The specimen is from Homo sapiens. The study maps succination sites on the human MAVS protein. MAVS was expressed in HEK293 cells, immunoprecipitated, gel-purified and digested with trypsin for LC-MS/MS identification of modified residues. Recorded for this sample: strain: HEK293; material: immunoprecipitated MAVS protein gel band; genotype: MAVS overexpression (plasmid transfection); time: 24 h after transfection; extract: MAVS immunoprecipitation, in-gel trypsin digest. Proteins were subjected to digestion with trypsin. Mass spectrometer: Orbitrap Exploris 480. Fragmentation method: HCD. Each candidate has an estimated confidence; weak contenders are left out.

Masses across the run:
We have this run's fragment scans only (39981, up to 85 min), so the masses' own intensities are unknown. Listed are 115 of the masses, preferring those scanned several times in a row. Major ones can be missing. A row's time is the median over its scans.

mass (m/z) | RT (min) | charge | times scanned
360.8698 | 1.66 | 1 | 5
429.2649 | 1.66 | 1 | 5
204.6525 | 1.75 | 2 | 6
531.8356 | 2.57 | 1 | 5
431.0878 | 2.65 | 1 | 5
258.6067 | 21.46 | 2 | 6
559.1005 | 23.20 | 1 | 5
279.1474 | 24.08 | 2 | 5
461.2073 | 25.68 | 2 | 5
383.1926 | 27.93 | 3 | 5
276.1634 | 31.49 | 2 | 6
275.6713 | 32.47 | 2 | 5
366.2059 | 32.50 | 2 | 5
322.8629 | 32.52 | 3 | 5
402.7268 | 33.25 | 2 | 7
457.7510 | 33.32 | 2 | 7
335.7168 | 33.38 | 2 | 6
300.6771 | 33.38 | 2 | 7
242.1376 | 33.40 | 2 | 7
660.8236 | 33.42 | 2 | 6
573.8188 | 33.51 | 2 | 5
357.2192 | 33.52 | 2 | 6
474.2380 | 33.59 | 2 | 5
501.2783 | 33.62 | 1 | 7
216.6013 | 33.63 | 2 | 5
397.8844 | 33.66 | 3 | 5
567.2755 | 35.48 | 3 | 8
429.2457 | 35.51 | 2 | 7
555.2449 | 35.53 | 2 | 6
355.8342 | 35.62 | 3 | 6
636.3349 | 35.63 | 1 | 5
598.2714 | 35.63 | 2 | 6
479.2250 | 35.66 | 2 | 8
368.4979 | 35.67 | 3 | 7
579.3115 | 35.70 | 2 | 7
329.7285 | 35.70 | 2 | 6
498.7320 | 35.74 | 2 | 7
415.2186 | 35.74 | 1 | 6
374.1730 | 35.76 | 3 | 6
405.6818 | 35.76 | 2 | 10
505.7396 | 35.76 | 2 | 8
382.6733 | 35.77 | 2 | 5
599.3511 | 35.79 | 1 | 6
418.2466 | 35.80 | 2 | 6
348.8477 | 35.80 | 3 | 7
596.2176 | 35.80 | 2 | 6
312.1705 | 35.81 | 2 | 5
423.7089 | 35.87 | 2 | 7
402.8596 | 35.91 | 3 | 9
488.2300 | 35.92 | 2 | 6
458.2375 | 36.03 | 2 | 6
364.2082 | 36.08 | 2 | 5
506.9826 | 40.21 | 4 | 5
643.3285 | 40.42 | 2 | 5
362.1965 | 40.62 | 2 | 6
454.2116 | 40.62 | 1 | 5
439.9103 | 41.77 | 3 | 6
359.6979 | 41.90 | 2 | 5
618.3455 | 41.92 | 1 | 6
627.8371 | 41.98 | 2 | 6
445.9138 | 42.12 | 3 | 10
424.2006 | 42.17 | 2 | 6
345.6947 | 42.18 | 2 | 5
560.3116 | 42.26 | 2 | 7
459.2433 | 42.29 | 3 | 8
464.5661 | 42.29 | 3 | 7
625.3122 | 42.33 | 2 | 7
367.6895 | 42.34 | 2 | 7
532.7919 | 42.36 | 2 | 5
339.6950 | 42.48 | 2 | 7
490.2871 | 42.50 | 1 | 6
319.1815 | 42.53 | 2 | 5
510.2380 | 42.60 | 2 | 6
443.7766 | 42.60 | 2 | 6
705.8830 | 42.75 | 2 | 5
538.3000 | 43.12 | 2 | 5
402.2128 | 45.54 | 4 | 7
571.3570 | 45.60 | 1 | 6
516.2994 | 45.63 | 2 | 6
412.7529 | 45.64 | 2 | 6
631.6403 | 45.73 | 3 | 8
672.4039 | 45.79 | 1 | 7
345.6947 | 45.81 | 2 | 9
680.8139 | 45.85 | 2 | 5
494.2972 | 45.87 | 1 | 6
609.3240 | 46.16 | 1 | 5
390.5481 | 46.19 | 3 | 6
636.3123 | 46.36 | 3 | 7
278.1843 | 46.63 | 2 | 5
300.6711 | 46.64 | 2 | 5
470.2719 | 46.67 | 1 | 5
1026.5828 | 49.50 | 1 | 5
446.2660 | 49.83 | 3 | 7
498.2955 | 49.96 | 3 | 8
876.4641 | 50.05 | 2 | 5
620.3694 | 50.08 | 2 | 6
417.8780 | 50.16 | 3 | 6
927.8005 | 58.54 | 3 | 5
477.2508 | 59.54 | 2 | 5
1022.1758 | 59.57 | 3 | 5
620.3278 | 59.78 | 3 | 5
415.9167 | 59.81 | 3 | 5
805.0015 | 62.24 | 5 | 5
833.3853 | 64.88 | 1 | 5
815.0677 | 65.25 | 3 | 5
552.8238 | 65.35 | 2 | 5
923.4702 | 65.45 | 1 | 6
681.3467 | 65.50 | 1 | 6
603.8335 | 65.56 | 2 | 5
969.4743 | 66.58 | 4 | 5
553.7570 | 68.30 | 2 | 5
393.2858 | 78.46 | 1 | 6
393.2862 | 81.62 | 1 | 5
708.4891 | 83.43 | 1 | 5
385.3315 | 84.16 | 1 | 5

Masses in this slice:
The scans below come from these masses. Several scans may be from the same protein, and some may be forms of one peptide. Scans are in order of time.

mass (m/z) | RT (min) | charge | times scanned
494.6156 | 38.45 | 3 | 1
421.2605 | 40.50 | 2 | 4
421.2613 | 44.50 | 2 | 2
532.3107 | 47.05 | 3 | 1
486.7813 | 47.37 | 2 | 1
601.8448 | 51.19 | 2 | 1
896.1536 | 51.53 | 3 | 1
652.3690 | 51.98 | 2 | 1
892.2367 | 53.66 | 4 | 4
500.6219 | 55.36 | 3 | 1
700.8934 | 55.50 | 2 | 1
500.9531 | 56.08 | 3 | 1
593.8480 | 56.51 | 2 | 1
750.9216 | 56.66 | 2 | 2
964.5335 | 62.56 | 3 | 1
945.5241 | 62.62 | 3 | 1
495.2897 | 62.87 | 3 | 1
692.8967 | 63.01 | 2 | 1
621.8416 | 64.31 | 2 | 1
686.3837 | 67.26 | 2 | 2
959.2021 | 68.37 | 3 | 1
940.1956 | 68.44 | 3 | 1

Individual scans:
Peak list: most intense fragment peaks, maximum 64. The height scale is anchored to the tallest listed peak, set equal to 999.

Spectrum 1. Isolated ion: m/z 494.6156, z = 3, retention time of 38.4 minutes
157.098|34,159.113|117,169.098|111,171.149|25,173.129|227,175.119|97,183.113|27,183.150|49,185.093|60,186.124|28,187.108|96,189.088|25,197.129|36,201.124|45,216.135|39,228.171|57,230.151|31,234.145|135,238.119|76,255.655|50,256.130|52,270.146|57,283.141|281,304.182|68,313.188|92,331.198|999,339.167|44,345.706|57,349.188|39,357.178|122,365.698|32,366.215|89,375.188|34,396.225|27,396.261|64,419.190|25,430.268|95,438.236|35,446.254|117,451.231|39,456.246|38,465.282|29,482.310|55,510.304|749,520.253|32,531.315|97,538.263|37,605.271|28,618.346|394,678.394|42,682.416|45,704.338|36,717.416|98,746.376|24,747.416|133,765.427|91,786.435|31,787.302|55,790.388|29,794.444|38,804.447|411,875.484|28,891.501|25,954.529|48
Peaks accounted for: 234.15 is y2+; 331.20 is y3+; 430.27 is y4+; 531.32 is y5+; 618.35 is y6+; 717.42 is y7+; 804.45 is y8+; 875.48 is y9+; 228.17 is b2+; 396.26 is b4+; 510.30 is b5+; 255.66 is b5++; 304.18 is b6++; 678.39 is b7+; 765.43 is b8+; 216.14 is y2-H2O+; 313.19 is y3-H2O+; 157.10 is y3-H2O++; 786.44 is y8-H2O+; 954.53 is y10-H2O+; 747.42 is b8-H2O+; 482.31 is a5+; 159.11 is internal-SV-CO; 169.10 is internal-PA; 173.13 is internal-TV-CO; 183.11 is internal-TV-H2O; 185.09 is internal-PS; 187.11 is internal-SV; 189.09 is internal-ST; 197.13 is internal-VP; 201.12 is internal-TV; 238.12 is internal-PAS-H2O; 256.13 is internal-PAS; 283.14 is internal-PAN; 375.19 is internal-SVST; 451.23 is internal-PANPA; 538.26 is internal-PANPAS
Candidates, best first:
* KVPANPASVSTVPSK, 0.99
Protein: Mitochondrial antiviral-signaling protein (MAVS, Q7Z434)

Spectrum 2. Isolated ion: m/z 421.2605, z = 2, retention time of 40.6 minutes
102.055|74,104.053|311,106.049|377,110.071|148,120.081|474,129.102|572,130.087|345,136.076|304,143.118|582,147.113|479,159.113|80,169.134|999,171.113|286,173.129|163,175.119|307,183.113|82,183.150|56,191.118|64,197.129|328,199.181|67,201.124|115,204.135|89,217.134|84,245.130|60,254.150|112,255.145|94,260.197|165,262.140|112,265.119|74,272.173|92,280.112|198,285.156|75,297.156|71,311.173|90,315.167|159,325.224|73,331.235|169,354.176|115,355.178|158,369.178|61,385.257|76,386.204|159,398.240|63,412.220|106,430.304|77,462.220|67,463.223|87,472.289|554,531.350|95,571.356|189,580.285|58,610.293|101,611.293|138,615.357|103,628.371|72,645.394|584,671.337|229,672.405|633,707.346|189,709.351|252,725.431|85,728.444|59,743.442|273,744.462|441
Peaks accounted for: 147.11 is y1+; 260.20 is y2+; 331.24 is y3+; 430.30 is y4+; 531.35 is y5+; 645.39 is y6+; 744.46 is y7+; 197.13 is b2+; 311.17 is b3+; 412.22 is b4+; 129.10 is y1-H2O+; 130.09 is y1-NH3+; 628.37 is y6-NH3+; 169.13 is a2+; 297.16 is internal-VNT-H2O; 315.17 is internal-VNT; 386.20 is internal-NTVA
Candidates, best first:
* PVNTVALK, 0.99
Protein: Mitochondrial antiviral-signaling protein (MAVS, Q7Z434)

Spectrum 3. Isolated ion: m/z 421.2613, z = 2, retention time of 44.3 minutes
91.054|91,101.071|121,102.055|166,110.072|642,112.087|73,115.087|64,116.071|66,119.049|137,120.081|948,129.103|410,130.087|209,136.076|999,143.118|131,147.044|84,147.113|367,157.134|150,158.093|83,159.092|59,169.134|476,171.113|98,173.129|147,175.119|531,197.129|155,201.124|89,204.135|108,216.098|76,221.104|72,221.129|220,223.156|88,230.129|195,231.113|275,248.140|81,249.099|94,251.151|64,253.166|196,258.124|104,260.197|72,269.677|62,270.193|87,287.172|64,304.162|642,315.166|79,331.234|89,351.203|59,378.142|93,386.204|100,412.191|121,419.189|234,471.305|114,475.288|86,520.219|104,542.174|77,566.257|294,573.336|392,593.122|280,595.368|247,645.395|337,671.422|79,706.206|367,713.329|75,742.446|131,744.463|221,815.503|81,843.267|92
Same precursor as scan 2, but 4 min later. Recurring here: that scan's b2+, y1+, y2+, y3+, y6+ and y7+.
Peaks accounted for: 147.11 is y1+; 260.20 is y2+; 331.23 is y3+; 645.40 is y6+; 744.46 is y7+; 197.13 is b2+; 129.10 is y1-H2O+; 130.09 is y1-NH3+; 169.13 is a2+
Candidates, best first:
* PVNTVALK, 0.80
Protein: Mitochondrial antiviral-signaling protein (MAVS, Q7Z434), if the peptide is right

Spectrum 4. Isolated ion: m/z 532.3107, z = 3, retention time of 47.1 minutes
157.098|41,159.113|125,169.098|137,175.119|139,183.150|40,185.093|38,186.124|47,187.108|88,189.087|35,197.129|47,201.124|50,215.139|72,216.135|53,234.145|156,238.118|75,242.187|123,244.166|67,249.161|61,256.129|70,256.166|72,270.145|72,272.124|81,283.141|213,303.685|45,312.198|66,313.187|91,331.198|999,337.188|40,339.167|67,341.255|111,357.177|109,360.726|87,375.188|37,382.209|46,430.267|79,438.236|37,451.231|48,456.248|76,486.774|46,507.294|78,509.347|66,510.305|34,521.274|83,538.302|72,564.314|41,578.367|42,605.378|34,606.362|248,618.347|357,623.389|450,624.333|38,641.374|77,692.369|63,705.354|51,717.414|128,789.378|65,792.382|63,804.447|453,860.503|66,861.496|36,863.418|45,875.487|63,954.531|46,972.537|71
Compared with scan 1, the neutral mass is about 113.09 Da heavier. Shared peaks include that scan's y2+, y3+, y4+, y6+, y7+, y8+ and y9+. Moved by the same mass, divided by the ion's charge: that scan's b2+ to 341.26 (b3+ here), b4+ to 509.35 (b5+ here), b5+ to 623.39 (b6+ here), b5++ to 312.20 (b6++ here), b6++ to 360.73 (b7++ here).
Peaks accounted for: 234.15 is y2+; 331.20 is y3+; 430.27 is y4+; 618.35 is y6+; 717.41 is y7+; 804.45 is y8+; 875.49 is y9+; 972.54 is y10+; 486.77 is y10++; 242.19 is b2+; 341.26 is b3+; 509.35 is b5+; 623.39 is b6+; 312.20 is b6++; 360.73 is b7++; 216.14 is y2-H2O+; 313.19 is y3-H2O+; 157.10 is y3-H2O++; 954.53 is y10-H2O+; 605.38 is b6-H2O+; 606.36 is b6-NH3+; 303.69 is b6-NH3++; 860.50 is b9-H2O+; 159.11 is internal-SV-CO; 169.10 is internal-PA; 185.09 is internal-PS; 187.11 is internal-SV; 189.09 is internal-ST; 197.13 is internal-VP; 201.12 is internal-TV; 238.12 is internal-PAS-H2O; 256.13 is internal-PAS; 283.14 is internal-PAN; 375.19 is internal-SVST; 382.21 is internal-VPAN; 451.23 is internal-PANPA
Candidates, best first:
* LKVPANPASVSTVPSK, 0.99
Protein: Mitochondrial antiviral-signaling protein (MAVS, Q7Z434)

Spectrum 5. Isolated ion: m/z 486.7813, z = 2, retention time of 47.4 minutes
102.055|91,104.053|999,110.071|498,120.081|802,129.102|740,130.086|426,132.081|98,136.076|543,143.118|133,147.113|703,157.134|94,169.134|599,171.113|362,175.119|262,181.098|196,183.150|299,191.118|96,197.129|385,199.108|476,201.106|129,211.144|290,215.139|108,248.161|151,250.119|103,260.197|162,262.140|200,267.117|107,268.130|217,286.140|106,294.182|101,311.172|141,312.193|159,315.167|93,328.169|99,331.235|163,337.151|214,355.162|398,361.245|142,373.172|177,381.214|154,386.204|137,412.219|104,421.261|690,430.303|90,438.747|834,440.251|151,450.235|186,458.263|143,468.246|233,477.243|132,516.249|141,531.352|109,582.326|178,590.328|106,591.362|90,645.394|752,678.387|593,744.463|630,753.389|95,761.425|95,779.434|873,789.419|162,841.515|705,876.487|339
Compared with scan 2, this peptide measures about 131.04 Da heavier. The peaks in common include scan 2's y1+, y2+, y3+, y4+, y5+, y6+ and y7+. Moved by the same mass: that scan's b2+ to 328.17 (b3+ here).
Peaks accounted for: 147.11 is y1+; 260.20 is y2+; 331.24 is y3+; 430.30 is y4+; 531.35 is y5+; 645.39 is y6+; 744.46 is y7+; 841.52 is y8+; 421.26 is y8++; 328.17 is b3+; 129.10 is y1-H2O+; 130.09 is y1-NH3+; 201.11 is a2+; 311.17 is internal-PVN; 315.17 is internal-VNT; 386.20 is internal-NTVA; 412.22 is internal-PVNT; 582.33 is internal-PVNTVA; 104.05 is imm. M
Candidates, best first:
* MPVNTVALK, 0.99
Protein: Mitochondrial antiviral-signaling protein (MAVS, Q7Z434)

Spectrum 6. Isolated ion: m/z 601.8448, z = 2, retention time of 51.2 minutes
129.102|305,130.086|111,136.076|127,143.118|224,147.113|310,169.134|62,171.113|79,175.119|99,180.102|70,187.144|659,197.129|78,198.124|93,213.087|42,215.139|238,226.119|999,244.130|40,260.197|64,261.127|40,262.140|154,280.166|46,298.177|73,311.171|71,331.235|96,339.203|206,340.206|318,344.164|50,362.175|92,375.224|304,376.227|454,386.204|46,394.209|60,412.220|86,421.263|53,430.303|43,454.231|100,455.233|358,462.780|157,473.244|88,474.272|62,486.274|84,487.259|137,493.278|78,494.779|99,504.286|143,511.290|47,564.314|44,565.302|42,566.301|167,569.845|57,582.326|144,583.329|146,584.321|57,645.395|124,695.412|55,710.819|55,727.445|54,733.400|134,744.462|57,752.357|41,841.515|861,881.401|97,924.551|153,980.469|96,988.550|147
Relative to scan 5, the neutral mass is about 230.13 Da heavier. Shared peaks include that scan's y1+, y2+, y3+, y4+, y6+, y7+, y8+ and y8++.
Peaks accounted for: 147.11 is y1+; 260.20 is y2+; 331.24 is y3+; 430.30 is y4+; 645.40 is y6+; 744.46 is y7+; 841.52 is y8+; 421.26 is y8++; 988.55 is y9+; 494.78 is y9++; 215.14 is b2+; 362.18 is b3+; 129.10 is y1-H2O+; 130.09 is y1-NH3+; 924.55 is y9-CH4SO+; 462.78 is y9-CH4SO++; 197.13 is b2-H2O+; 298.18 is b3-CH4SO+; 344.16 is b3-H2O+; 187.14 is a2+; 569.85 is precursor-CH4SO++; 311.17 is internal-PVN; 386.20 is internal-NTVA; 412.22 is internal-PVNT; 511.29 is internal-PVNTV; 582.33 is internal-PVNTVA
Candidates, best first:
* TLM(ox)PVNTVALK, 0.99
Protein: Mitochondrial antiviral-signaling protein (MAVS, Q7Z434)

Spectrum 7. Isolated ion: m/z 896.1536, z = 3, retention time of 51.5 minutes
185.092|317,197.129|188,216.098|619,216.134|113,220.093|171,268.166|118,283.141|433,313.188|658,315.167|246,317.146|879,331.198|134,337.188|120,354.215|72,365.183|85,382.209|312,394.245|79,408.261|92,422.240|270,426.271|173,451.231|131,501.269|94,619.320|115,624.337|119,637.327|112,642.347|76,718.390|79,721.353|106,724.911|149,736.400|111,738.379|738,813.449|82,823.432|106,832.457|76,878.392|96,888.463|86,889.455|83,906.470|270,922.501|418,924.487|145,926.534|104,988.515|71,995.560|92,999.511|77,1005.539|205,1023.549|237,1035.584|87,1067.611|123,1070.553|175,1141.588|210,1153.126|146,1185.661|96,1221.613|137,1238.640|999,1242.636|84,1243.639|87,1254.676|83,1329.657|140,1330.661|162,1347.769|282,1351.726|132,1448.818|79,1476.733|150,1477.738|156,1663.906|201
Peaks accounted for: 220.09 is y2+; 317.15 is y3+; 738.38 is y8+; 1141.59 is y12+; 1238.64 is y13+; 1351.73 is y14+; 1663.91 is y17+; 832.46 is y17++; 1153.13 is y24++; 197.13 is b2+; 268.17 is b3+; 382.21 is b4+; 637.33 is b7+; 736.40 is b8+; 823.43 is b9+; 924.49 is b10+; 1023.55 is b11+; 1448.82 is b15+; 724.91 is b15++; 1185.66 is b25++; 721.35 is y8-NH3+; 1221.61 is y13-NH3+; 365.18 is b4-NH3+; 619.32 is b7-H2O+; 718.39 is b8-H2O+; 906.47 is b10-H2O+; 1005.54 is b11-H2O+; 354.22 is a4+; 995.56 is a11+; 185.09 is internal-PS; 216.13 is internal-SK; 283.14 is internal-PAN; 313.19 is internal-PSK; 422.24 is internal-PPGAV; 426.27 is internal-PSKL; 451.23 is internal-PANPA; 501.27 is internal-PTSSK
Candidates, best first:
* VPANPASVSTVPSKLPTSSKPPGAVPSN, 0.98
Protein: Mitochondrial antiviral-signaling protein (MAVS, Q7Z434)

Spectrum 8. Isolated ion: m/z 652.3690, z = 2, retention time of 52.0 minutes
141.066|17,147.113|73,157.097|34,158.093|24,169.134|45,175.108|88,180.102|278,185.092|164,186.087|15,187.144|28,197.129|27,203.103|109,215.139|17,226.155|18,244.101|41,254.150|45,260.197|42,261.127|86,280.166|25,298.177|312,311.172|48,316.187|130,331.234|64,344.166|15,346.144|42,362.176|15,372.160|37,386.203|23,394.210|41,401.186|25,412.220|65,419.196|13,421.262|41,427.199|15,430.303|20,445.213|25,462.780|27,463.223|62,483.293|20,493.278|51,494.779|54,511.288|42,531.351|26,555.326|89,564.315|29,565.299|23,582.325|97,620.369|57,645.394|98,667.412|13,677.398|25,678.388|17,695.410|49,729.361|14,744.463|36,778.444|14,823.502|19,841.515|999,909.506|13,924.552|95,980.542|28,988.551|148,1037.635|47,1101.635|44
Compared with scan 6, this peptide measures about 101.05 Da heavier. The peaks in common include that scan's y3+, y4+, y6+, y7+, y8+, y8++, y9+ and y9++. Moved by the same mass: scan 6's b2+ to 316.19 (b3+ here), b3+ to 463.22 (b4+ here).
Peaks accounted for: 147.11 is y1+; 260.20 is y2+; 331.23 is y3+; 430.30 is y4+; 531.35 is y5+; 645.39 is y6+; 744.46 is y7+; 841.52 is y8+; 421.26 is y8++; 988.55 is y9+; 494.78 is y9++; 1101.64 is y10+; 203.10 is b2+; 316.19 is b3+; 463.22 is b4+; 823.50 is y8-H2O+; 924.55 is y9-CH4SO+; 462.78 is y9-CH4SO++; 1037.64 is y10-CH4SO+; 185.09 is b2-H2O+; 298.18 is b3-H2O+; 445.21 is b4-H2O+; 909.51 is b9-CH4SO+; 980.54 is b10-CH4SO+; 175.11 is a2+; 620.37 is precursor-CH4SO++; 169.13 is internal-PV-CO; 187.14 is internal-TL-CO; 197.13 is internal-PV; 215.14 is internal-TL; 261.13 is internal-LM(ox); 311.17 is internal-PVN; 344.17 is internal-M(ox)PV; 362.18 is internal-TLM(ox); 386.20 is internal-NTVA; 412.22 is internal-PVNT; 511.29 is internal-PVNTV; 582.33 is internal-PVNTVA
Candidates, best first:
* TTLM(ox)PVNTVALK, 0.99
Protein: Mitochondrial antiviral-signaling protein (MAVS, Q7Z434)

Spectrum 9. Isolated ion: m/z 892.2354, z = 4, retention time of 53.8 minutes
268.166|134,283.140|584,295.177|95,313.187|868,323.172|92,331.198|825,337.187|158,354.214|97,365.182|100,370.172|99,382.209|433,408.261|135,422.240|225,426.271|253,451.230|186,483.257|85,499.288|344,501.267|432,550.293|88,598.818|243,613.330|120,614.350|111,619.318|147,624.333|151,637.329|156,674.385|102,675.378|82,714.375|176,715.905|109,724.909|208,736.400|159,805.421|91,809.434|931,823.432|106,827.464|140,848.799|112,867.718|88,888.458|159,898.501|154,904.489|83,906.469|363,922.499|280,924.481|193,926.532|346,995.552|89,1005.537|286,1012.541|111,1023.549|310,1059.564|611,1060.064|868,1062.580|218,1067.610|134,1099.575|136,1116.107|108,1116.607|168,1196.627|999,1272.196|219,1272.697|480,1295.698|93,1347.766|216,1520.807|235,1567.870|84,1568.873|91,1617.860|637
Relative to scan 7, this peptide measures about 879.47 Da heavier. Shared peaks include scan 7's b3+, b4+, b7+, b8+, b9+, b10+, b11+ and b15++. Shifted by that mass, divided by the ion's charge: that scan's y2+ to 1099.58 (y11+ here), y3+ to 1196.63 (y12+ here), y8+ to 1617.86 (y17+ here), y17++ to 1272.20 (y26++ here).
Peaks accounted for: 331.20 is y3+; 499.29 is y5+; 613.33 is y6+; 714.38 is y7+; 827.46 is y8+; 898.50 is y9+; 1012.54 is y10+; 1099.58 is y11+; 1196.63 is y12+; 598.82 is y12++; 1295.70 is y13+; 1520.81 is y16+; 1617.86 is y17+; 809.43 is y17++; 1059.56 is y22++; 1116.11 is y23++; 1272.20 is y26++; 268.17 is b3+; 382.21 is b4+; 550.29 is b6+; 637.33 is b7+; 736.40 is b8+; 823.43 is b9+; 924.48 is b10+; 1023.55 is b11+; 724.91 is b15++; 313.19 is y3-H2O+; 365.18 is b4-NH3+; 619.32 is b7-H2O+; 805.42 is b9-H2O+; 906.47 is b10-H2O+; 1005.54 is b11-H2O+; 715.91 is b15-H2O++; 354.21 is a4+; 995.55 is a11+; 283.14 is internal-PAN; 323.17 is internal-PPGA; 370.17 is internal-NPAS; 422.24 is internal-PPGAV; 426.27 is internal-PSKL; 451.23 is internal-PANPA; 483.26 is internal-PSNAL; 501.27 is internal-PTSSK; 1060.06 is y22++ isotope; 1116.61 is y23++ isotope; 1272.70 is y26++ isotope
Candidates, best first:
* VPANPASVSTVPSKLPTSSKPPGAVPSNALTNPAPSK, 0.98
Protein: Mitochondrial antiviral-signaling protein (MAVS, Q7Z434)

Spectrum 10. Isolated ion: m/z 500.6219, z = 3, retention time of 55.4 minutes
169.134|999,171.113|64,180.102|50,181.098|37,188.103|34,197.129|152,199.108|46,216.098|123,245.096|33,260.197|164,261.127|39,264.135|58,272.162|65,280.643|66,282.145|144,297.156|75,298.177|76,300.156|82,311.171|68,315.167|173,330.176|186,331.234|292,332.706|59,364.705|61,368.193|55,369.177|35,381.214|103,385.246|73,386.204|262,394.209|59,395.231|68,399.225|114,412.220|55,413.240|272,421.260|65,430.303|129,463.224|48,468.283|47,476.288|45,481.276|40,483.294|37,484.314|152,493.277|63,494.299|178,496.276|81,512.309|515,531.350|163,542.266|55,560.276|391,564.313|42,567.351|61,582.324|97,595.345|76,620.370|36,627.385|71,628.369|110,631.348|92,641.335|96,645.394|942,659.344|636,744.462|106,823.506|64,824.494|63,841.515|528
Against scan 8, this peptide measures about 196.12 Da heavier. The peaks in common include that scan's y2+, y3+, y4+, y5+, y6+, y7+, y8+ and y8++. Moved by the same mass: that scan's b2+ to 399.23 (b4+ here), b3+ to 512.31 (b5+ here), b4+ to 659.34 (b6+ here).
Peaks accounted for: 260.20 is y2+; 331.23 is y3+; 430.30 is y4+; 531.35 is y5+; 645.39 is y6+; 744.46 is y7+; 841.52 is y8+; 421.26 is y8++; 197.13 is b2+; 298.18 is b3+; 399.23 is b4+; 512.31 is b5+; 659.34 is b6+; 627.39 is y6-H2O+; 628.37 is y6-NH3+; 823.51 is y8-H2O+; 824.49 is y8-NH3+; 381.21 is b4-H2O+; 494.30 is b5-H2O+; 595.35 is b6-CH4SO+; 641.34 is b6-H2O+; 169.13 is a2+; 484.31 is a5+; 631.35 is a6+; 171.11 is internal-VA; 181.10 is internal-PT-H2O; 188.10 is internal-NT-CO; 199.11 is internal-PT; 216.10 is internal-NT; 245.10 is internal-M(ox)P; 261.13 is internal-LM(ox); 272.16 is internal-TVA; 282.15 is internal-PTT-H2O; 297.16 is internal-VNT-H2O; 300.16 is internal-PTT; 311.17 is internal-PVN; 315.17 is internal-VNT; 385.25 is internal-TVAL; 386.20 is internal-NTVA; 412.22 is internal-PVNT; 413.24 is internal-PTTL; 463.22 is internal-TTLM(ox); 560.28 is internal-PTTLM(ox); 582.32 is internal-PVNTVA
Candidates, best first:
* VPTTLM(ox)PVNTVALK, 0.99
Protein: Mitochondrial antiviral-signaling protein (MAVS, Q7Z434)

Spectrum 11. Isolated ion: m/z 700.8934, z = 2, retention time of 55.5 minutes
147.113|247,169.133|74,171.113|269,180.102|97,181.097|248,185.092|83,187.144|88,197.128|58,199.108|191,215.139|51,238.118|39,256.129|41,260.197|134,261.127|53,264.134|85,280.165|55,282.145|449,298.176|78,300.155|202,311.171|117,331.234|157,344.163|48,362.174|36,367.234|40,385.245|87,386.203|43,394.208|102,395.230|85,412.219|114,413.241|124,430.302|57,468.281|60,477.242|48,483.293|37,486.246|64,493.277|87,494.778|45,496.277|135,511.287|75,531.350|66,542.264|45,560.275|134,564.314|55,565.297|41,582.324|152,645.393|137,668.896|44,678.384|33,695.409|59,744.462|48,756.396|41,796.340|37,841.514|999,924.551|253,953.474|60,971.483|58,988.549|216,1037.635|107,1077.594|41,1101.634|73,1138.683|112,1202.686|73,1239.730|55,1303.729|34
Relative to scan 8, this peptide measures about 97.05 Da heavier. Shared peaks include that scan's y4+, y5+, y6+, y7+, y8+, y9+, y9++ and y10+. Shifted by that mass: that scan's b2+ to 300.16 (b3+ here), b3+ to 413.24 (b4+ here), b4+ to 560.28 (b5+ here).
Peaks accounted for: 147.11 is y1+; 260.20 is y2+; 331.23 is y3+; 430.30 is y4+; 531.35 is y5+; 645.39 is y6+; 744.46 is y7+; 841.51 is y8+; 988.55 is y9+; 494.78 is y9++; 1101.63 is y10+; 1202.69 is y11+; 1303.73 is y12+; 199.11 is b2+; 300.16 is b3+; 413.24 is b4+; 560.28 is b5+; 756.40 is b7+; 971.48 is b9+; 924.55 is y9-CH4SO+; 1037.64 is y10-CH4SO+; 1138.68 is y11-CH4SO+; 1239.73 is y12-CH4SO+; 181.10 is b2-H2O+; 282.15 is b3-H2O+; 395.23 is b4-H2O+; 496.28 is b5-CH4SO+; 542.26 is b5-H2O+; 953.47 is b9-H2O+; 1077.59 is b11-CH4SO+; 171.11 is a2+; 385.25 is a4+; 668.90 is precursor-CH4SO++; 169.13 is internal-PV-CO; 187.14 is internal-TL-CO; 197.13 is internal-PV; 215.14 is internal-TL; 261.13 is internal-LM(ox); 311.17 is internal-PVN; 344.16 is internal-M(ox)PV; 362.17 is internal-TLM(ox); 386.20 is internal-NTVA; 412.22 is internal-PVNT; 511.29 is internal-PVNTV; 582.32 is internal-PVNTVA
Candidates, best first:
* PTTLM(ox)PVNTVALK, 0.99
Protein: Mitochondrial antiviral-signaling protein (MAVS, Q7Z434)

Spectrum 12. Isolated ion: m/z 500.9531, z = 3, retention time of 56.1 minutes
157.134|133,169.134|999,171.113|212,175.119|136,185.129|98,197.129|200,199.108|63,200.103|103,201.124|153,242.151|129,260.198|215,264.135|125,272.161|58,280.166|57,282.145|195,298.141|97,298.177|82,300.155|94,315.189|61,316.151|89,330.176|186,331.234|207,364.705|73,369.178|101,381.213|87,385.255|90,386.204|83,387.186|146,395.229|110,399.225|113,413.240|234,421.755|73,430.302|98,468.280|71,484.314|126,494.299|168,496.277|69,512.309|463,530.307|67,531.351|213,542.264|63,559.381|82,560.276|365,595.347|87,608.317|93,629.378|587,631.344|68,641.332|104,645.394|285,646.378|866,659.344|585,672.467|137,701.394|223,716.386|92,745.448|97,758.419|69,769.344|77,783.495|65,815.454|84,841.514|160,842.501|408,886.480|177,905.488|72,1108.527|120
Relative to scan 10, the neutral mass is about 0.99 Da heavier. Shared peaks include that scan's b3+, b4+, b5+, b6+, y2+, y3+, y4+ and y5+. Moved by the same mass, divided by the ion's charge: scan 10's y6+ to 646.38, y7+ to 745.45, y8+ to 842.50, y8++ to 421.76.
Peaks accounted for: 260.20 is y2+; 331.23 is y3+; 430.30 is y4+; 531.35 is y5+; 646.38 is y6+; 745.45 is y7+; 842.50 is y8+; 421.76 is y8++; 701.39 is y13++; 197.13 is b2+; 298.18 is b3+; 399.23 is b4+; 512.31 is b5+; 659.34 is b6+; 413.24 is y8-NH3++; 280.17 is b3-H2O+; 381.21 is b4-H2O+; 494.30 is b5-H2O+; 595.35 is b6-CH4SO+; 641.33 is b6-H2O+; 169.13 is a2+; 484.31 is a5+; 157.13 is internal-AL-CO; 171.11 is internal-VA; 185.13 is internal-AL; 199.11 is internal-PT; 201.12 is internal-TV; 272.16 is internal-TVA; 282.15 is internal-PTT-H2O; 298.14 is internal-VN(deam)T-H2O; 300.16 is internal-PTT; 316.15 is internal-VN(deam)T; 387.19 is internal-N(deam)TVA; 560.28 is internal-PTTLM(ox)
Candidates, best first:
* VPTTLM(ox)PVN(deam)TVALK, 0.90
Protein: Mitochondrial antiviral-signaling protein (MAVS, Q7Z434)

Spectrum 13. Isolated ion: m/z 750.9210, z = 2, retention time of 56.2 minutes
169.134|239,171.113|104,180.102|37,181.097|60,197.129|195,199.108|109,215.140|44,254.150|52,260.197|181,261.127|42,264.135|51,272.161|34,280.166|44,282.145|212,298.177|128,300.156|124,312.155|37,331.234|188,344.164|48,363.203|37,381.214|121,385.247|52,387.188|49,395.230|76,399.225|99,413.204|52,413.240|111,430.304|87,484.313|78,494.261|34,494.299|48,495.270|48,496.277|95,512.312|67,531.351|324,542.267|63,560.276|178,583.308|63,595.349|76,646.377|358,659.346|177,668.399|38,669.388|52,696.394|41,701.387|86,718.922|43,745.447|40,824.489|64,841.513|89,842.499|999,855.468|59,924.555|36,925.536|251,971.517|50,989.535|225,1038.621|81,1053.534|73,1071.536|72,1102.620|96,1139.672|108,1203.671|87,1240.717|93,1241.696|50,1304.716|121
Same neutral mass as scan 12, in a different charge state and at about the same time. Shared peaks include scan 12's y2+, y3+, y4+, y5+, y6+, y7+, y8+ and y13++.
Peaks accounted for: 260.20 is y2+; 331.23 is y3+; 430.30 is y4+; 531.35 is y5+; 646.38 is y6+; 745.45 is y7+; 842.50 is y8+; 989.54 is y9+; 495.27 is y9++; 1102.62 is y10+; 1203.67 is y11+; 1304.72 is y12+; 701.39 is y13++; 197.13 is b2+; 298.18 is b3+; 399.23 is b4+; 512.31 is b5+; 659.35 is b6+; 855.47 is b8+; 1071.54 is b10+; 824.49 is y8-H2O+; 413.24 is y8-NH3++; 925.54 is y9-CH4SO+; 971.52 is y9-H2O+; 1038.62 is y10-CH4SO+; 1139.67 is y11-CH4SO+; 1240.72 is y12-CH4SO+; 669.39 is y13-CH4SO++; 280.17 is b3-H2O+; 381.21 is b4-H2O+; 494.30 is b5-H2O+; 595.35 is b6-CH4SO+; 1053.53 is b10-H2O+; 169.13 is a2+; 484.31 is a5+; 718.92 is precursor-CH4SO++; 171.11 is internal-VA; 181.10 is internal-PT-H2O; 199.11 is internal-PT; 215.14 is internal-TL; 254.15 is internal-TVA-H2O; 261.13 is internal-LM(ox); 272.16 is internal-TVA; 282.15 is internal-PTT-H2O; 300.16 is internal-PTT; 312.16 is internal-PVN(deam); 344.16 is internal-M(ox)PV; 385.25 is internal-TVAL; 387.19 is internal-N(deam)TVA; 413.20 is internal-PVN(deam)T; 560.28 is internal-PTTLM(ox); 583.31 is internal-PVN(deam)TVA
Candidates, best first:
* VPTTLM(ox)PVN(deam)TVALK, 0.99
Protein: Mitochondrial antiviral-signaling protein (MAVS, Q7Z434)

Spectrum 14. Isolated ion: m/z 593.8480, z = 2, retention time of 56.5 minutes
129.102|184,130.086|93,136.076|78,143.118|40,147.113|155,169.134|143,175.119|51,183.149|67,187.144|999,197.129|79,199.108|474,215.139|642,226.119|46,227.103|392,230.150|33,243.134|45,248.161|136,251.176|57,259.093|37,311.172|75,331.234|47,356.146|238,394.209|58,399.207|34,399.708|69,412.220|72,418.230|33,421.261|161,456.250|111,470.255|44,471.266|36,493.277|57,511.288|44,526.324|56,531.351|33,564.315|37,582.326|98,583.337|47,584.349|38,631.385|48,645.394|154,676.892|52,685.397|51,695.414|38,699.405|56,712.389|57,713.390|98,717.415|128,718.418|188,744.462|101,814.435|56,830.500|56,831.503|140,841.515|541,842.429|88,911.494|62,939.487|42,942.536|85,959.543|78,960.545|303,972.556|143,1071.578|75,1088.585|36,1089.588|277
Against scan 6, the neutral mass is about 15.99 Da lighter. Recurring here: that scan's b2+, y1+, y3+, y6+, y7+, y8+ and y8++. Shifted by that mass: that scan's y9+ to 972.56.
Peaks accounted for: 147.11 is y1+; 331.23 is y3+; 531.35 is y5+; 645.39 is y6+; 744.46 is y7+; 841.52 is y8+; 421.26 is y8++; 972.56 is y9+; 215.14 is b2+; 129.10 is y1-H2O+; 130.09 is y1-NH3+; 197.13 is b2-H2O+; 187.14 is a2+; 311.17 is internal-PVN; 412.22 is internal-PVNT; 511.29 is internal-PVNTV; 582.33 is internal-PVNTVA
Candidates, best first:
* TLMPVNTVALK, 0.99
Protein: Mitochondrial antiviral-signaling protein (MAVS, Q7Z434)

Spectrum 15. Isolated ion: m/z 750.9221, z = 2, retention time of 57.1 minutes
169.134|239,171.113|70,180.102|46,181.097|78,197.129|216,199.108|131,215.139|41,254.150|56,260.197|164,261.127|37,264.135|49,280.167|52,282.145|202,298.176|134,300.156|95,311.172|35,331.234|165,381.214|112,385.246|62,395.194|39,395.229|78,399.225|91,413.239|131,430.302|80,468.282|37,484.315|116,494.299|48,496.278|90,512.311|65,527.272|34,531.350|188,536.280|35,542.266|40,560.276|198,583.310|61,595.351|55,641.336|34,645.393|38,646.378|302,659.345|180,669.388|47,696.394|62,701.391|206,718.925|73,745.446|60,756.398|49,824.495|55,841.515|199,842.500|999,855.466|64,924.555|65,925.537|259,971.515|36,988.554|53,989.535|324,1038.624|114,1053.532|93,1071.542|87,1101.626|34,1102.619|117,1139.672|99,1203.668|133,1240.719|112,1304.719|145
The same precursor as scan 13. Shared peaks include that scan's y6+, y7+, y8+, y9+, y10+, y11+, y12+ and y13++.
Peaks accounted for: 260.20 is y2+; 331.23 is y3+; 430.30 is y4+; 531.35 is y5+; 646.38 is y6+; 745.45 is y7+; 842.50 is y8+; 989.54 is y9+; 1102.62 is y10+; 1203.67 is y11+; 1304.72 is y12+; 701.39 is y13++; 197.13 is b2+; 298.18 is b3+; 399.23 is b4+; 512.31 is b5+; 659.35 is b6+; 756.40 is b7+; 855.47 is b8+; 1071.54 is b10+; 824.50 is y8-H2O+; 413.24 is y8-NH3++; 925.54 is y9-CH4SO+; 1038.62 is y10-CH4SO+; 1139.67 is y11-CH4SO+; 1240.72 is y12-CH4SO+; 669.39 is y13-CH4SO++; 280.17 is b3-H2O+; 381.21 is b4-H2O+; 494.30 is b5-H2O+; 641.34 is b6-H2O+; 1053.53 is b10-H2O+; 169.13 is a2+; 484.32 is a5+; 718.93 is precursor-CH4SO++; 171.11 is internal-VA; 181.10 is internal-PT-H2O; 199.11 is internal-PT; 215.14 is internal-TL; 261.13 is internal-LM(ox); 282.15 is internal-PTT-H2O; 300.16 is internal-PTT; 385.25 is internal-TVAL; 560.28 is internal-PTTLM(ox); 583.31 is internal-PVN(deam)TVA
Candidates, best first:
* VPTTLM(ox)PVN(deam)TVALK, 0.98
Protein: Mitochondrial antiviral-signaling protein (MAVS, Q7Z434)

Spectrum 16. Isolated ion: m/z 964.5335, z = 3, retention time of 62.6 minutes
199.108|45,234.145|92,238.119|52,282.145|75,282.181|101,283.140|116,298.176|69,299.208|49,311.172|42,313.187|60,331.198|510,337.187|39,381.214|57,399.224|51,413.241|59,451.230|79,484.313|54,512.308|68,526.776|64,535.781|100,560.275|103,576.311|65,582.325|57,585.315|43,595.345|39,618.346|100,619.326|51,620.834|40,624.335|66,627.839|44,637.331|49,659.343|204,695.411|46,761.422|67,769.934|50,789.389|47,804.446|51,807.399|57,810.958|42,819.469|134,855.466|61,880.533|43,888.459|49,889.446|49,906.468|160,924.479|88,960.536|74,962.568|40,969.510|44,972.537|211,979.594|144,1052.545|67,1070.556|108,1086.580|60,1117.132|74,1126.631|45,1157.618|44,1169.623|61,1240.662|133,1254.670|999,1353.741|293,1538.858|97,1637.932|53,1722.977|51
Compared with scan 10, the neutral mass is about 1391.73 Da heavier. Shared peaks include that scan's b3+, b4+, b5+ and b6+. Moved by the same mass, divided by the ion's charge: that scan's y3+ to 1722.98 (y17+ here), y8++ to 1117.13 (y22++ here).
Peaks accounted for: 234.15 is y2+; 331.20 is y3+; 618.35 is y6+; 804.45 is y8+; 972.54 is y10+; 1086.58 is y11+; 1157.62 is y12+; 1254.67 is y13+; 627.84 is y13++; 1722.98 is y17+; 1117.13 is y22++; 298.18 is b3+; 399.22 is b4+; 512.31 is b5+; 659.34 is b6+; 855.47 is b8+; 969.51 is b9+; 1070.56 is b10+; 1169.62 is b11+; 1240.66 is b12+; 1353.74 is b13+; 1538.86 is b14+; 769.93 is b14++; 1637.93 is b15+; 819.47 is b15++; 960.54 is b18++; 313.19 is y3-H2O+; 413.24 is y4-NH3+; 619.33 is y13-NH3++; 381.21 is b4-H2O+; 595.35 is b6-CH4SO+; 1052.55 is b10-H2O+; 761.42 is b14-NH3++; 810.96 is b15-NH3++; 484.31 is a5+; 199.11 is internal-PT; 283.14 is internal-PAN; 299.21 is internal-LK(cam); 311.17 is internal-PVN; 451.23 is internal-PANPA; 560.28 is internal-PTTLM(ox); 582.33 is internal-PVNTVA
Candidates, best first:
* VPTTLM(ox)PVNTVALK(cam)VPANPASVSTVPSK, 0.65
* PVTTLM(ox)PVNTVALK(cam)VPANPASVSTVPSK, 0.10
The order of two neighbouring residues is in doubt.
Protein: Mitochondrial antiviral-signaling protein (MAVS, Q7Z434), if the peptide is right

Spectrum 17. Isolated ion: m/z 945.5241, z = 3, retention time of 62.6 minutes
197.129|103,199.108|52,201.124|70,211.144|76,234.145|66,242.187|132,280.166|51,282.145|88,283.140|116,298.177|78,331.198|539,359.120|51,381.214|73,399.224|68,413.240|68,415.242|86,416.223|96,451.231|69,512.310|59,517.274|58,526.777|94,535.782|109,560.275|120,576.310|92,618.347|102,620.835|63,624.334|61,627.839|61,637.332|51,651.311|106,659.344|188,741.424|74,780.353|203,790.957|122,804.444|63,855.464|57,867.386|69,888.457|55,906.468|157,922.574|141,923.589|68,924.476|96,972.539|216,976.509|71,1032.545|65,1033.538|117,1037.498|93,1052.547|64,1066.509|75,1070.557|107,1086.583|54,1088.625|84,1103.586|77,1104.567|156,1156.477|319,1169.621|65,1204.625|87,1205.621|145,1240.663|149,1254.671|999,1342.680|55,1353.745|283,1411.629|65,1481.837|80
Against scan 10, the neutral mass is about 1334.71 Da heavier. The peaks in common include scan 10's b2+, b3+, b4+, b5+ and b6+. Moved by the same mass, divided by the ion's charge: scan 10's y8++ to 1088.63 (y22++ here).
Peaks accounted for: 234.15 is y2+; 331.20 is y3+; 618.35 is y6+; 804.44 is y8+; 972.54 is y10+; 1086.58 is y11+; 1254.67 is y13+; 627.84 is y13++; 1088.63 is y22++; 197.13 is b2+; 298.18 is b3+; 399.22 is b4+; 512.31 is b5+; 659.34 is b6+; 855.46 is b8+; 1070.56 is b10+; 1169.62 is b11+; 1240.66 is b12+; 1353.75 is b13+; 1481.84 is b14+; 741.42 is b14++; 790.96 is b15++; 413.24 is y4-NH3+; 280.17 is b3-H2O+; 381.21 is b4-H2O+; 1052.55 is b10-H2O+; 199.11 is internal-PT; 201.12 is internal-TV; 242.19 is internal-LK; 283.14 is internal-PAN; 451.23 is internal-PANPA; 560.28 is internal-PTTLM(ox)
Candidates, best first:
* VPTTLM(ox)PVNTVALKVPANPASVSTVPSK, 0.98
Protein: Mitochondrial antiviral-signaling protein (MAVS, Q7Z434)

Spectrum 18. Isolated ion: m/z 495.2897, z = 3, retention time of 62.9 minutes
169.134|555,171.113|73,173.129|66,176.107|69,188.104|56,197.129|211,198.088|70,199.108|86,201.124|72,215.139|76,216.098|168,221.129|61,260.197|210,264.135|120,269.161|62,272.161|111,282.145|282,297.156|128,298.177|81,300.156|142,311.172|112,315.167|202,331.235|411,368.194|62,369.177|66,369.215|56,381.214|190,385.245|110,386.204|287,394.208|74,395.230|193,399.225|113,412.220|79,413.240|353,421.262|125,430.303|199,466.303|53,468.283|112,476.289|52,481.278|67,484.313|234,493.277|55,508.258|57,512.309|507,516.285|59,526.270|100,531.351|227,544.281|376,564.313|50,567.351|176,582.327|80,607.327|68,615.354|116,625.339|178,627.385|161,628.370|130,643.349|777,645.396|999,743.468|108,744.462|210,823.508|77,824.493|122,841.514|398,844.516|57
Compared with scan 10, the neutral mass is about 16.00 Da lighter. The peaks in common include that scan's y2+, y3+, y4+, y5+, y6+, y7+, y8+ and y8++. Moved by the same mass: that scan's b6+ to 643.35.
Peaks accounted for: 260.20 is y2+; 331.24 is y3+; 430.30 is y4+; 531.35 is y5+; 645.40 is y6+; 744.46 is y7+; 841.51 is y8+; 421.26 is y8++; 197.13 is b2+; 298.18 is b3+; 399.23 is b4+; 512.31 is b5+; 643.35 is b6+; 627.39 is y6-H2O+; 628.37 is y6-NH3+; 823.51 is y8-H2O+; 824.49 is y8-NH3+; 381.21 is b4-H2O+; 625.34 is b6-H2O+; 169.13 is a2+; 484.31 is a5+; 615.35 is a6+; 171.11 is internal-VA; 173.13 is internal-TV-CO; 188.10 is internal-NT-CO; 198.09 is internal-NT-H2O; 199.11 is internal-PT; 201.12 is internal-TV; 215.14 is internal-TL; 216.10 is internal-NT; 272.16 is internal-TVA; 282.15 is internal-PTT-H2O; 297.16 is internal-VNT-H2O; 300.16 is internal-PTT; 311.17 is internal-PVN; 315.17 is internal-VNT; 385.25 is internal-TVAL; 386.20 is internal-NTVA; 412.22 is internal-PVNT; 413.24 is internal-PTTL; 544.28 is internal-PTTLM; 582.33 is internal-PVNTVA
Candidates, best first:
* VPTTLMPVNTVALK, 0.99
Protein: Mitochondrial antiviral-signaling protein (MAVS, Q7Z434)

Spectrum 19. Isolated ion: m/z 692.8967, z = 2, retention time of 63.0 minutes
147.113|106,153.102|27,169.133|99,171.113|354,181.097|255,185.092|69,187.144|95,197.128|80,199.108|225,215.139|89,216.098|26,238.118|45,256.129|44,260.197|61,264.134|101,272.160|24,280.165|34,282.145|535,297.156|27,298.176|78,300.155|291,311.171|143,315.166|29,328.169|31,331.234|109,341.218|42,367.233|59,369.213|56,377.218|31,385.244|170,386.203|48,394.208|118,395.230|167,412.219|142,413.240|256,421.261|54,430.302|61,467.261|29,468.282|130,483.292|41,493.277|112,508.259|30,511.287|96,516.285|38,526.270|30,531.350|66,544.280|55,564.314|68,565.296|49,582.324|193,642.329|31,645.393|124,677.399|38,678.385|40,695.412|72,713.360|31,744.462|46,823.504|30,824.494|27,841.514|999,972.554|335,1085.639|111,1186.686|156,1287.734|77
Relative to scan 11, the neutral mass is about 15.99 Da lighter. Recurring here: scan 11's y1+, y2+, y3+, y4+, y5+, y6+, y7+ and y8+. Moved by the same mass: that scan's b5+ to 544.28, y9+ to 972.55, y10+ to 1085.64, y11+ to 1186.69, y12+ to 1287.73.
Peaks accounted for: 147.11 is y1+; 260.20 is y2+; 331.23 is y3+; 430.30 is y4+; 531.35 is y5+; 645.39 is y6+; 744.46 is y7+; 841.51 is y8+; 421.26 is y8++; 972.55 is y9+; 1085.64 is y10+; 1186.69 is y11+; 1287.73 is y12+; 199.11 is b2+; 300.16 is b3+; 413.24 is b4+; 544.28 is b5+; 823.50 is y8-H2O+; 824.49 is y8-NH3+; 181.10 is b2-H2O+; 282.15 is b3-H2O+; 395.23 is b4-H2O+; 526.27 is b5-H2O+; 171.11 is a2+; 272.16 is a3+; 385.24 is a4+; 516.29 is a5+; 169.13 is internal-PV-CO; 187.14 is internal-TL-CO; 197.13 is internal-PV; 215.14 is internal-TL; 216.10 is internal-NT; 297.16 is internal-VNT-H2O; 311.17 is internal-PVN; 315.17 is internal-VNT; 328.17 is internal-MPV; 386.20 is internal-NTVA; 412.22 is internal-PVNT; 511.29 is internal-PVNTV; 582.32 is internal-PVNTVA
Candidates, best first:
* PTTLMPVNTVALK, 0.99
Protein: Mitochondrial antiviral-signaling protein (MAVS, Q7Z434)

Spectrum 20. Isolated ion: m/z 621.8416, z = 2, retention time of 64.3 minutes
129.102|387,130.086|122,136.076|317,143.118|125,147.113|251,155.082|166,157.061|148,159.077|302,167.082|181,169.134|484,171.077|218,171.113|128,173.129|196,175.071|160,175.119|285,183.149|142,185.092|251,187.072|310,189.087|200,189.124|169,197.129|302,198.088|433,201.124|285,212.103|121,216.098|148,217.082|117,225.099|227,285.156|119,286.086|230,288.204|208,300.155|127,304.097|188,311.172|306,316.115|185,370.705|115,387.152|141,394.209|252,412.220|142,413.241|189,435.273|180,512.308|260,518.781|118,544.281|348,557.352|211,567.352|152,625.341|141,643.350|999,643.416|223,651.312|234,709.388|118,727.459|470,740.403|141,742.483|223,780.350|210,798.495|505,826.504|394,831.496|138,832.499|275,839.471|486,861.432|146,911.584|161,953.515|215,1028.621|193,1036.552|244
Against scan 18, this peptide measures about 241.18 Da lighter. The peaks in common include scan 18's b2+, b5+ and b6+. Shifted by that mass: that scan's y4+ to 189.12 (y2+ here).
Peaks accounted for: 189.12 is y2+; 197.13 is b2+; 512.31 is b5+; 643.35 is b6+; 740.40 is b7+; 839.47 is b8+; 953.52 is b9+; 171.11 is y2-H2O+; 625.34 is b6-H2O+; 1036.55 is b10-H2O+; 169.13 is a2+; 300.16 is internal-PTT; 311.17 is internal-PVN; 412.22 is internal-PVNT; 413.24 is internal-PTTL; 544.28 is internal-PTTLM
Candidates, best first:
* VPTTLMPVNTVA, 0.98
Protein: Mitochondrial antiviral-signaling protein (MAVS, Q7Z434)

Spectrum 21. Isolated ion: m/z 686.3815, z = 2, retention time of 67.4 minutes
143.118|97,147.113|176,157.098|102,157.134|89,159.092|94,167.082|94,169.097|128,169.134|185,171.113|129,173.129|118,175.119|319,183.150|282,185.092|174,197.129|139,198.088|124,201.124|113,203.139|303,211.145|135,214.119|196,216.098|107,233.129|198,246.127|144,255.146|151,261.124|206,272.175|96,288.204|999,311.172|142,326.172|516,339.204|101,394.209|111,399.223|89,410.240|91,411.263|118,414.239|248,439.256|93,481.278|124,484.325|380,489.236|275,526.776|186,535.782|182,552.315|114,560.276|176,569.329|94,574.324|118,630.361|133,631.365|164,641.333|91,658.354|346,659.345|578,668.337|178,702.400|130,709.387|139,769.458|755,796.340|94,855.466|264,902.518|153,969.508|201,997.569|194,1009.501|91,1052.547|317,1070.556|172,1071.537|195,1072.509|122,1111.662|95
Against scan 10, this peptide measures about 128.10 Da lighter. The peaks in common include scan 10's b2+, b4+ and b6+. Shifted by that mass: scan 10's y3+ to 203.14 (y2+ here).
Peaks accounted for: 203.14 is y2+; 197.13 is b2+; 399.22 is b4+; 659.35 is b6+; 855.47 is b8+; 969.51 is b9+; 1070.56 is b10+; 641.33 is b6-H2O+; 1052.55 is b10-H2O+; 169.13 is a2+
Candidates, best first:
* VPTTLM(ox)PVNTVAL, 0.99
Protein: Mitochondrial antiviral-signaling protein (MAVS, Q7Z434)

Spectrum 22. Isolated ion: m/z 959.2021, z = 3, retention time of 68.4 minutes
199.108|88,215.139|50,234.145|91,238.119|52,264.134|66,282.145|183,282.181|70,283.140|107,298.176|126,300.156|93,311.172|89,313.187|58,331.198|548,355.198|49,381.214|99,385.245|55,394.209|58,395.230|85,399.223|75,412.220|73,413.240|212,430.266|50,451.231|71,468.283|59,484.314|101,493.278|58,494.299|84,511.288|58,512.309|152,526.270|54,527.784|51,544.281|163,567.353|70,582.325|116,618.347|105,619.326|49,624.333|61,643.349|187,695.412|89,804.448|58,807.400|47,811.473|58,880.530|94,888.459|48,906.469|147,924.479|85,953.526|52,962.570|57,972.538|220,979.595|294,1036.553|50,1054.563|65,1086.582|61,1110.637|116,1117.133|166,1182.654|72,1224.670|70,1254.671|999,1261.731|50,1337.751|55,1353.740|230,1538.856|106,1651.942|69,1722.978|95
Against scan 17, the neutral mass is about 41.03 Da heavier. The peaks in common include that scan's b5+, y2+, y3+, y6+, y8+, y10+, y11+ and y13+. Shifted by that mass, divided by the ion's charge: that scan's b15++ to 811.47.
Peaks accounted for: 234.15 is y2+; 331.20 is y3+; 430.27 is y4+; 618.35 is y6+; 804.45 is y8+; 972.54 is y10+; 1086.58 is y11+; 1254.67 is y13+; 1353.74 is y14+; 1538.86 is y15+; 1651.94 is y16+; 1722.98 is y17+; 1117.13 is y22++; 1182.65 is y23++; 298.18 is b3+; 399.22 is b4+; 512.31 is b5+; 643.35 is b6+; 1054.56 is b10+; 1224.67 is b12+; 1337.75 is b13+; 811.47 is b15++; 313.19 is y3-H2O+; 413.24 is y4-NH3+; 619.33 is y13-NH3++; 381.21 is b4-H2O+; 494.30 is b5-H2O+; 1036.55 is b10-H2O+; 484.31 is a5+; 199.11 is internal-PT; 215.14 is internal-TL; 282.15 is internal-PTT-H2O; 283.14 is internal-PAN; 300.16 is internal-PTT; 311.17 is internal-PVN; 355.20 is internal-PASV; 385.25 is internal-TVAL; 412.22 is internal-PVNT; 451.23 is internal-PANPA; 511.29 is internal-PVNTV; 544.28 is internal-PTTLM; 582.33 is internal-PVNTVA
Candidates, best first:
* VPTTLMPVNTVALK(cam)VPANPASVSTVPSK, 0.90
Protein: Mitochondrial antiviral-signaling protein (MAVS, Q7Z434)

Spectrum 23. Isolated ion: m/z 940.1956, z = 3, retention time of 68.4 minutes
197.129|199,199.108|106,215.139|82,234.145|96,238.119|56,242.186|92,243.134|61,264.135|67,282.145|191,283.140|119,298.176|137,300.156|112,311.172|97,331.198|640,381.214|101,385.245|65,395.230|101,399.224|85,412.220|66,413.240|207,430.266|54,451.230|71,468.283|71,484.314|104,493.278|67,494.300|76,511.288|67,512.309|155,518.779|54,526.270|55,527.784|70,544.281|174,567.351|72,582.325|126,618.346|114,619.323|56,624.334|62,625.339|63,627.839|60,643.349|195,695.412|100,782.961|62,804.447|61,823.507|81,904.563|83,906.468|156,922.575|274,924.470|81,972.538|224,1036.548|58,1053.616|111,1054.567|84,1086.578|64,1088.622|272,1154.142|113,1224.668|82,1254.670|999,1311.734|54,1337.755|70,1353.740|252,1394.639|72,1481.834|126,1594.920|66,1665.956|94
Compared with scan 22, the neutral mass is about 57.02 Da lighter. Shared peaks include scan 22's y3+, y4+, y6+, y8+, y10+, y11+, y13+ and y14+. Moved by the same mass, divided by the ion's charge: scan 22's b15++ to 782.96, y15+ to 1481.83, y16+ to 1594.92, y17+ to 1665.96, y22++ to 1088.62.
Peaks accounted for: 234.15 is y2+; 331.20 is y3+; 430.27 is y4+; 618.35 is y6+; 804.45 is y8+; 972.54 is y10+; 1086.58 is y11+; 1254.67 is y13+; 627.84 is y13++; 1353.74 is y14+; 1481.83 is y15+; 1594.92 is y16+; 1665.96 is y17+; 1088.62 is y22++; 1154.14 is y23++; 1311.73 is y26++; 197.13 is b2+; 298.18 is b3+; 399.22 is b4+; 512.31 is b5+; 643.35 is b6+; 1054.57 is b10+; 1224.67 is b12+; 1337.76 is b13+; 782.96 is b15++; 413.24 is y4-NH3+; 619.32 is y13-NH3++; 381.21 is b4-H2O+; 494.30 is b5-H2O+; 625.34 is b6-H2O+; 1036.55 is b10-H2O+; 484.31 is a5+; 199.11 is internal-PT; 215.14 is internal-TL; 242.19 is internal-LK; 282.15 is internal-PTT-H2O; 283.14 is internal-PAN; 300.16 is internal-PTT; 311.17 is internal-PVN; 385.25 is internal-TVAL; 412.22 is internal-PVNT; 451.23 is internal-PANPA; 511.29 is internal-PVNTV; 544.28 is internal-PTTLM; 582.33 is internal-PVNTVA
Candidates, best first:
* VPTTLMPVNTVALKVPANPASVSTVPSK, 0.99
Protein: Mitochondrial antiviral-signaling protein (MAVS, Q7Z434)

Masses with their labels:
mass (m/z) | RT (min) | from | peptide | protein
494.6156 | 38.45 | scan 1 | KVPANPASVSTVPSK | MAVS
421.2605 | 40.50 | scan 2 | PVNTVALK | MAVS
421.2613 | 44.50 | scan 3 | PVNTVALK (uncertain) | MAVS, if the peptide is right
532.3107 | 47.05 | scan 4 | LKVPANPASVSTVPSK | MAVS
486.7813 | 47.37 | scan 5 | MPVNTVALK | MAVS
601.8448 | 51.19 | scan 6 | TLM(ox)PVNTVALK | MAVS
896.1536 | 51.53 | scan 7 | VPANPASVSTVPSKLPTSSKPPGAVPSN | MAVS
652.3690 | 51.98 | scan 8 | TTLM(ox)PVNTVALK | MAVS
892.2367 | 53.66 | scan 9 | VPANPASVSTVPSKLPTSSKPPGAVPSNALTNPAPSK | MAVS
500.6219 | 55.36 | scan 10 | VPTTLM(ox)PVNTVALK | MAVS
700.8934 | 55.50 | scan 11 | PTTLM(ox)PVNTVALK | MAVS
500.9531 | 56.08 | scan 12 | VPTTLM(ox)PVN(deam)TVALK | MAVS
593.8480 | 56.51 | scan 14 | TLMPVNTVALK | MAVS
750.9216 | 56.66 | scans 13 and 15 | VPTTLM(ox)PVN(deam)TVALK | MAVS
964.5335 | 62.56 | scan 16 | VPTTLM(ox)PVNTVALK(cam)VPANPASVSTVPSK (uncertain) | MAVS, if the peptide is right
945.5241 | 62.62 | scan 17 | VPTTLM(ox)PVNTVALKVPANPASVSTVPSK | MAVS
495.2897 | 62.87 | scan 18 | VPTTLMPVNTVALK | MAVS
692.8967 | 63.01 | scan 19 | PTTLMPVNTVALK | MAVS
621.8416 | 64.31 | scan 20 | VPTTLMPVNTVA | MAVS
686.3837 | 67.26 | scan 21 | VPTTLM(ox)PVNTVAL | MAVS
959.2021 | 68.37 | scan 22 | VPTTLMPVNTVALK(cam)VPANPASVSTVPSK | MAVS
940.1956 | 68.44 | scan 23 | VPTTLMPVNTVALKVPANPASVSTVPSK | MAVS

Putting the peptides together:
- Scans 1, 2, 4, 5, 6, 7, 8, 9, 10, 11, 12, 13, 14, 15, 17, 18, 19, 20, 21, 22 and 23: 13 peptides of Mitochondrial antiviral-signaling protein (MAVS, Q7Z434). These scans cover residues 298-348 of its 540 residues. Scans 3 and 16 may belong here too.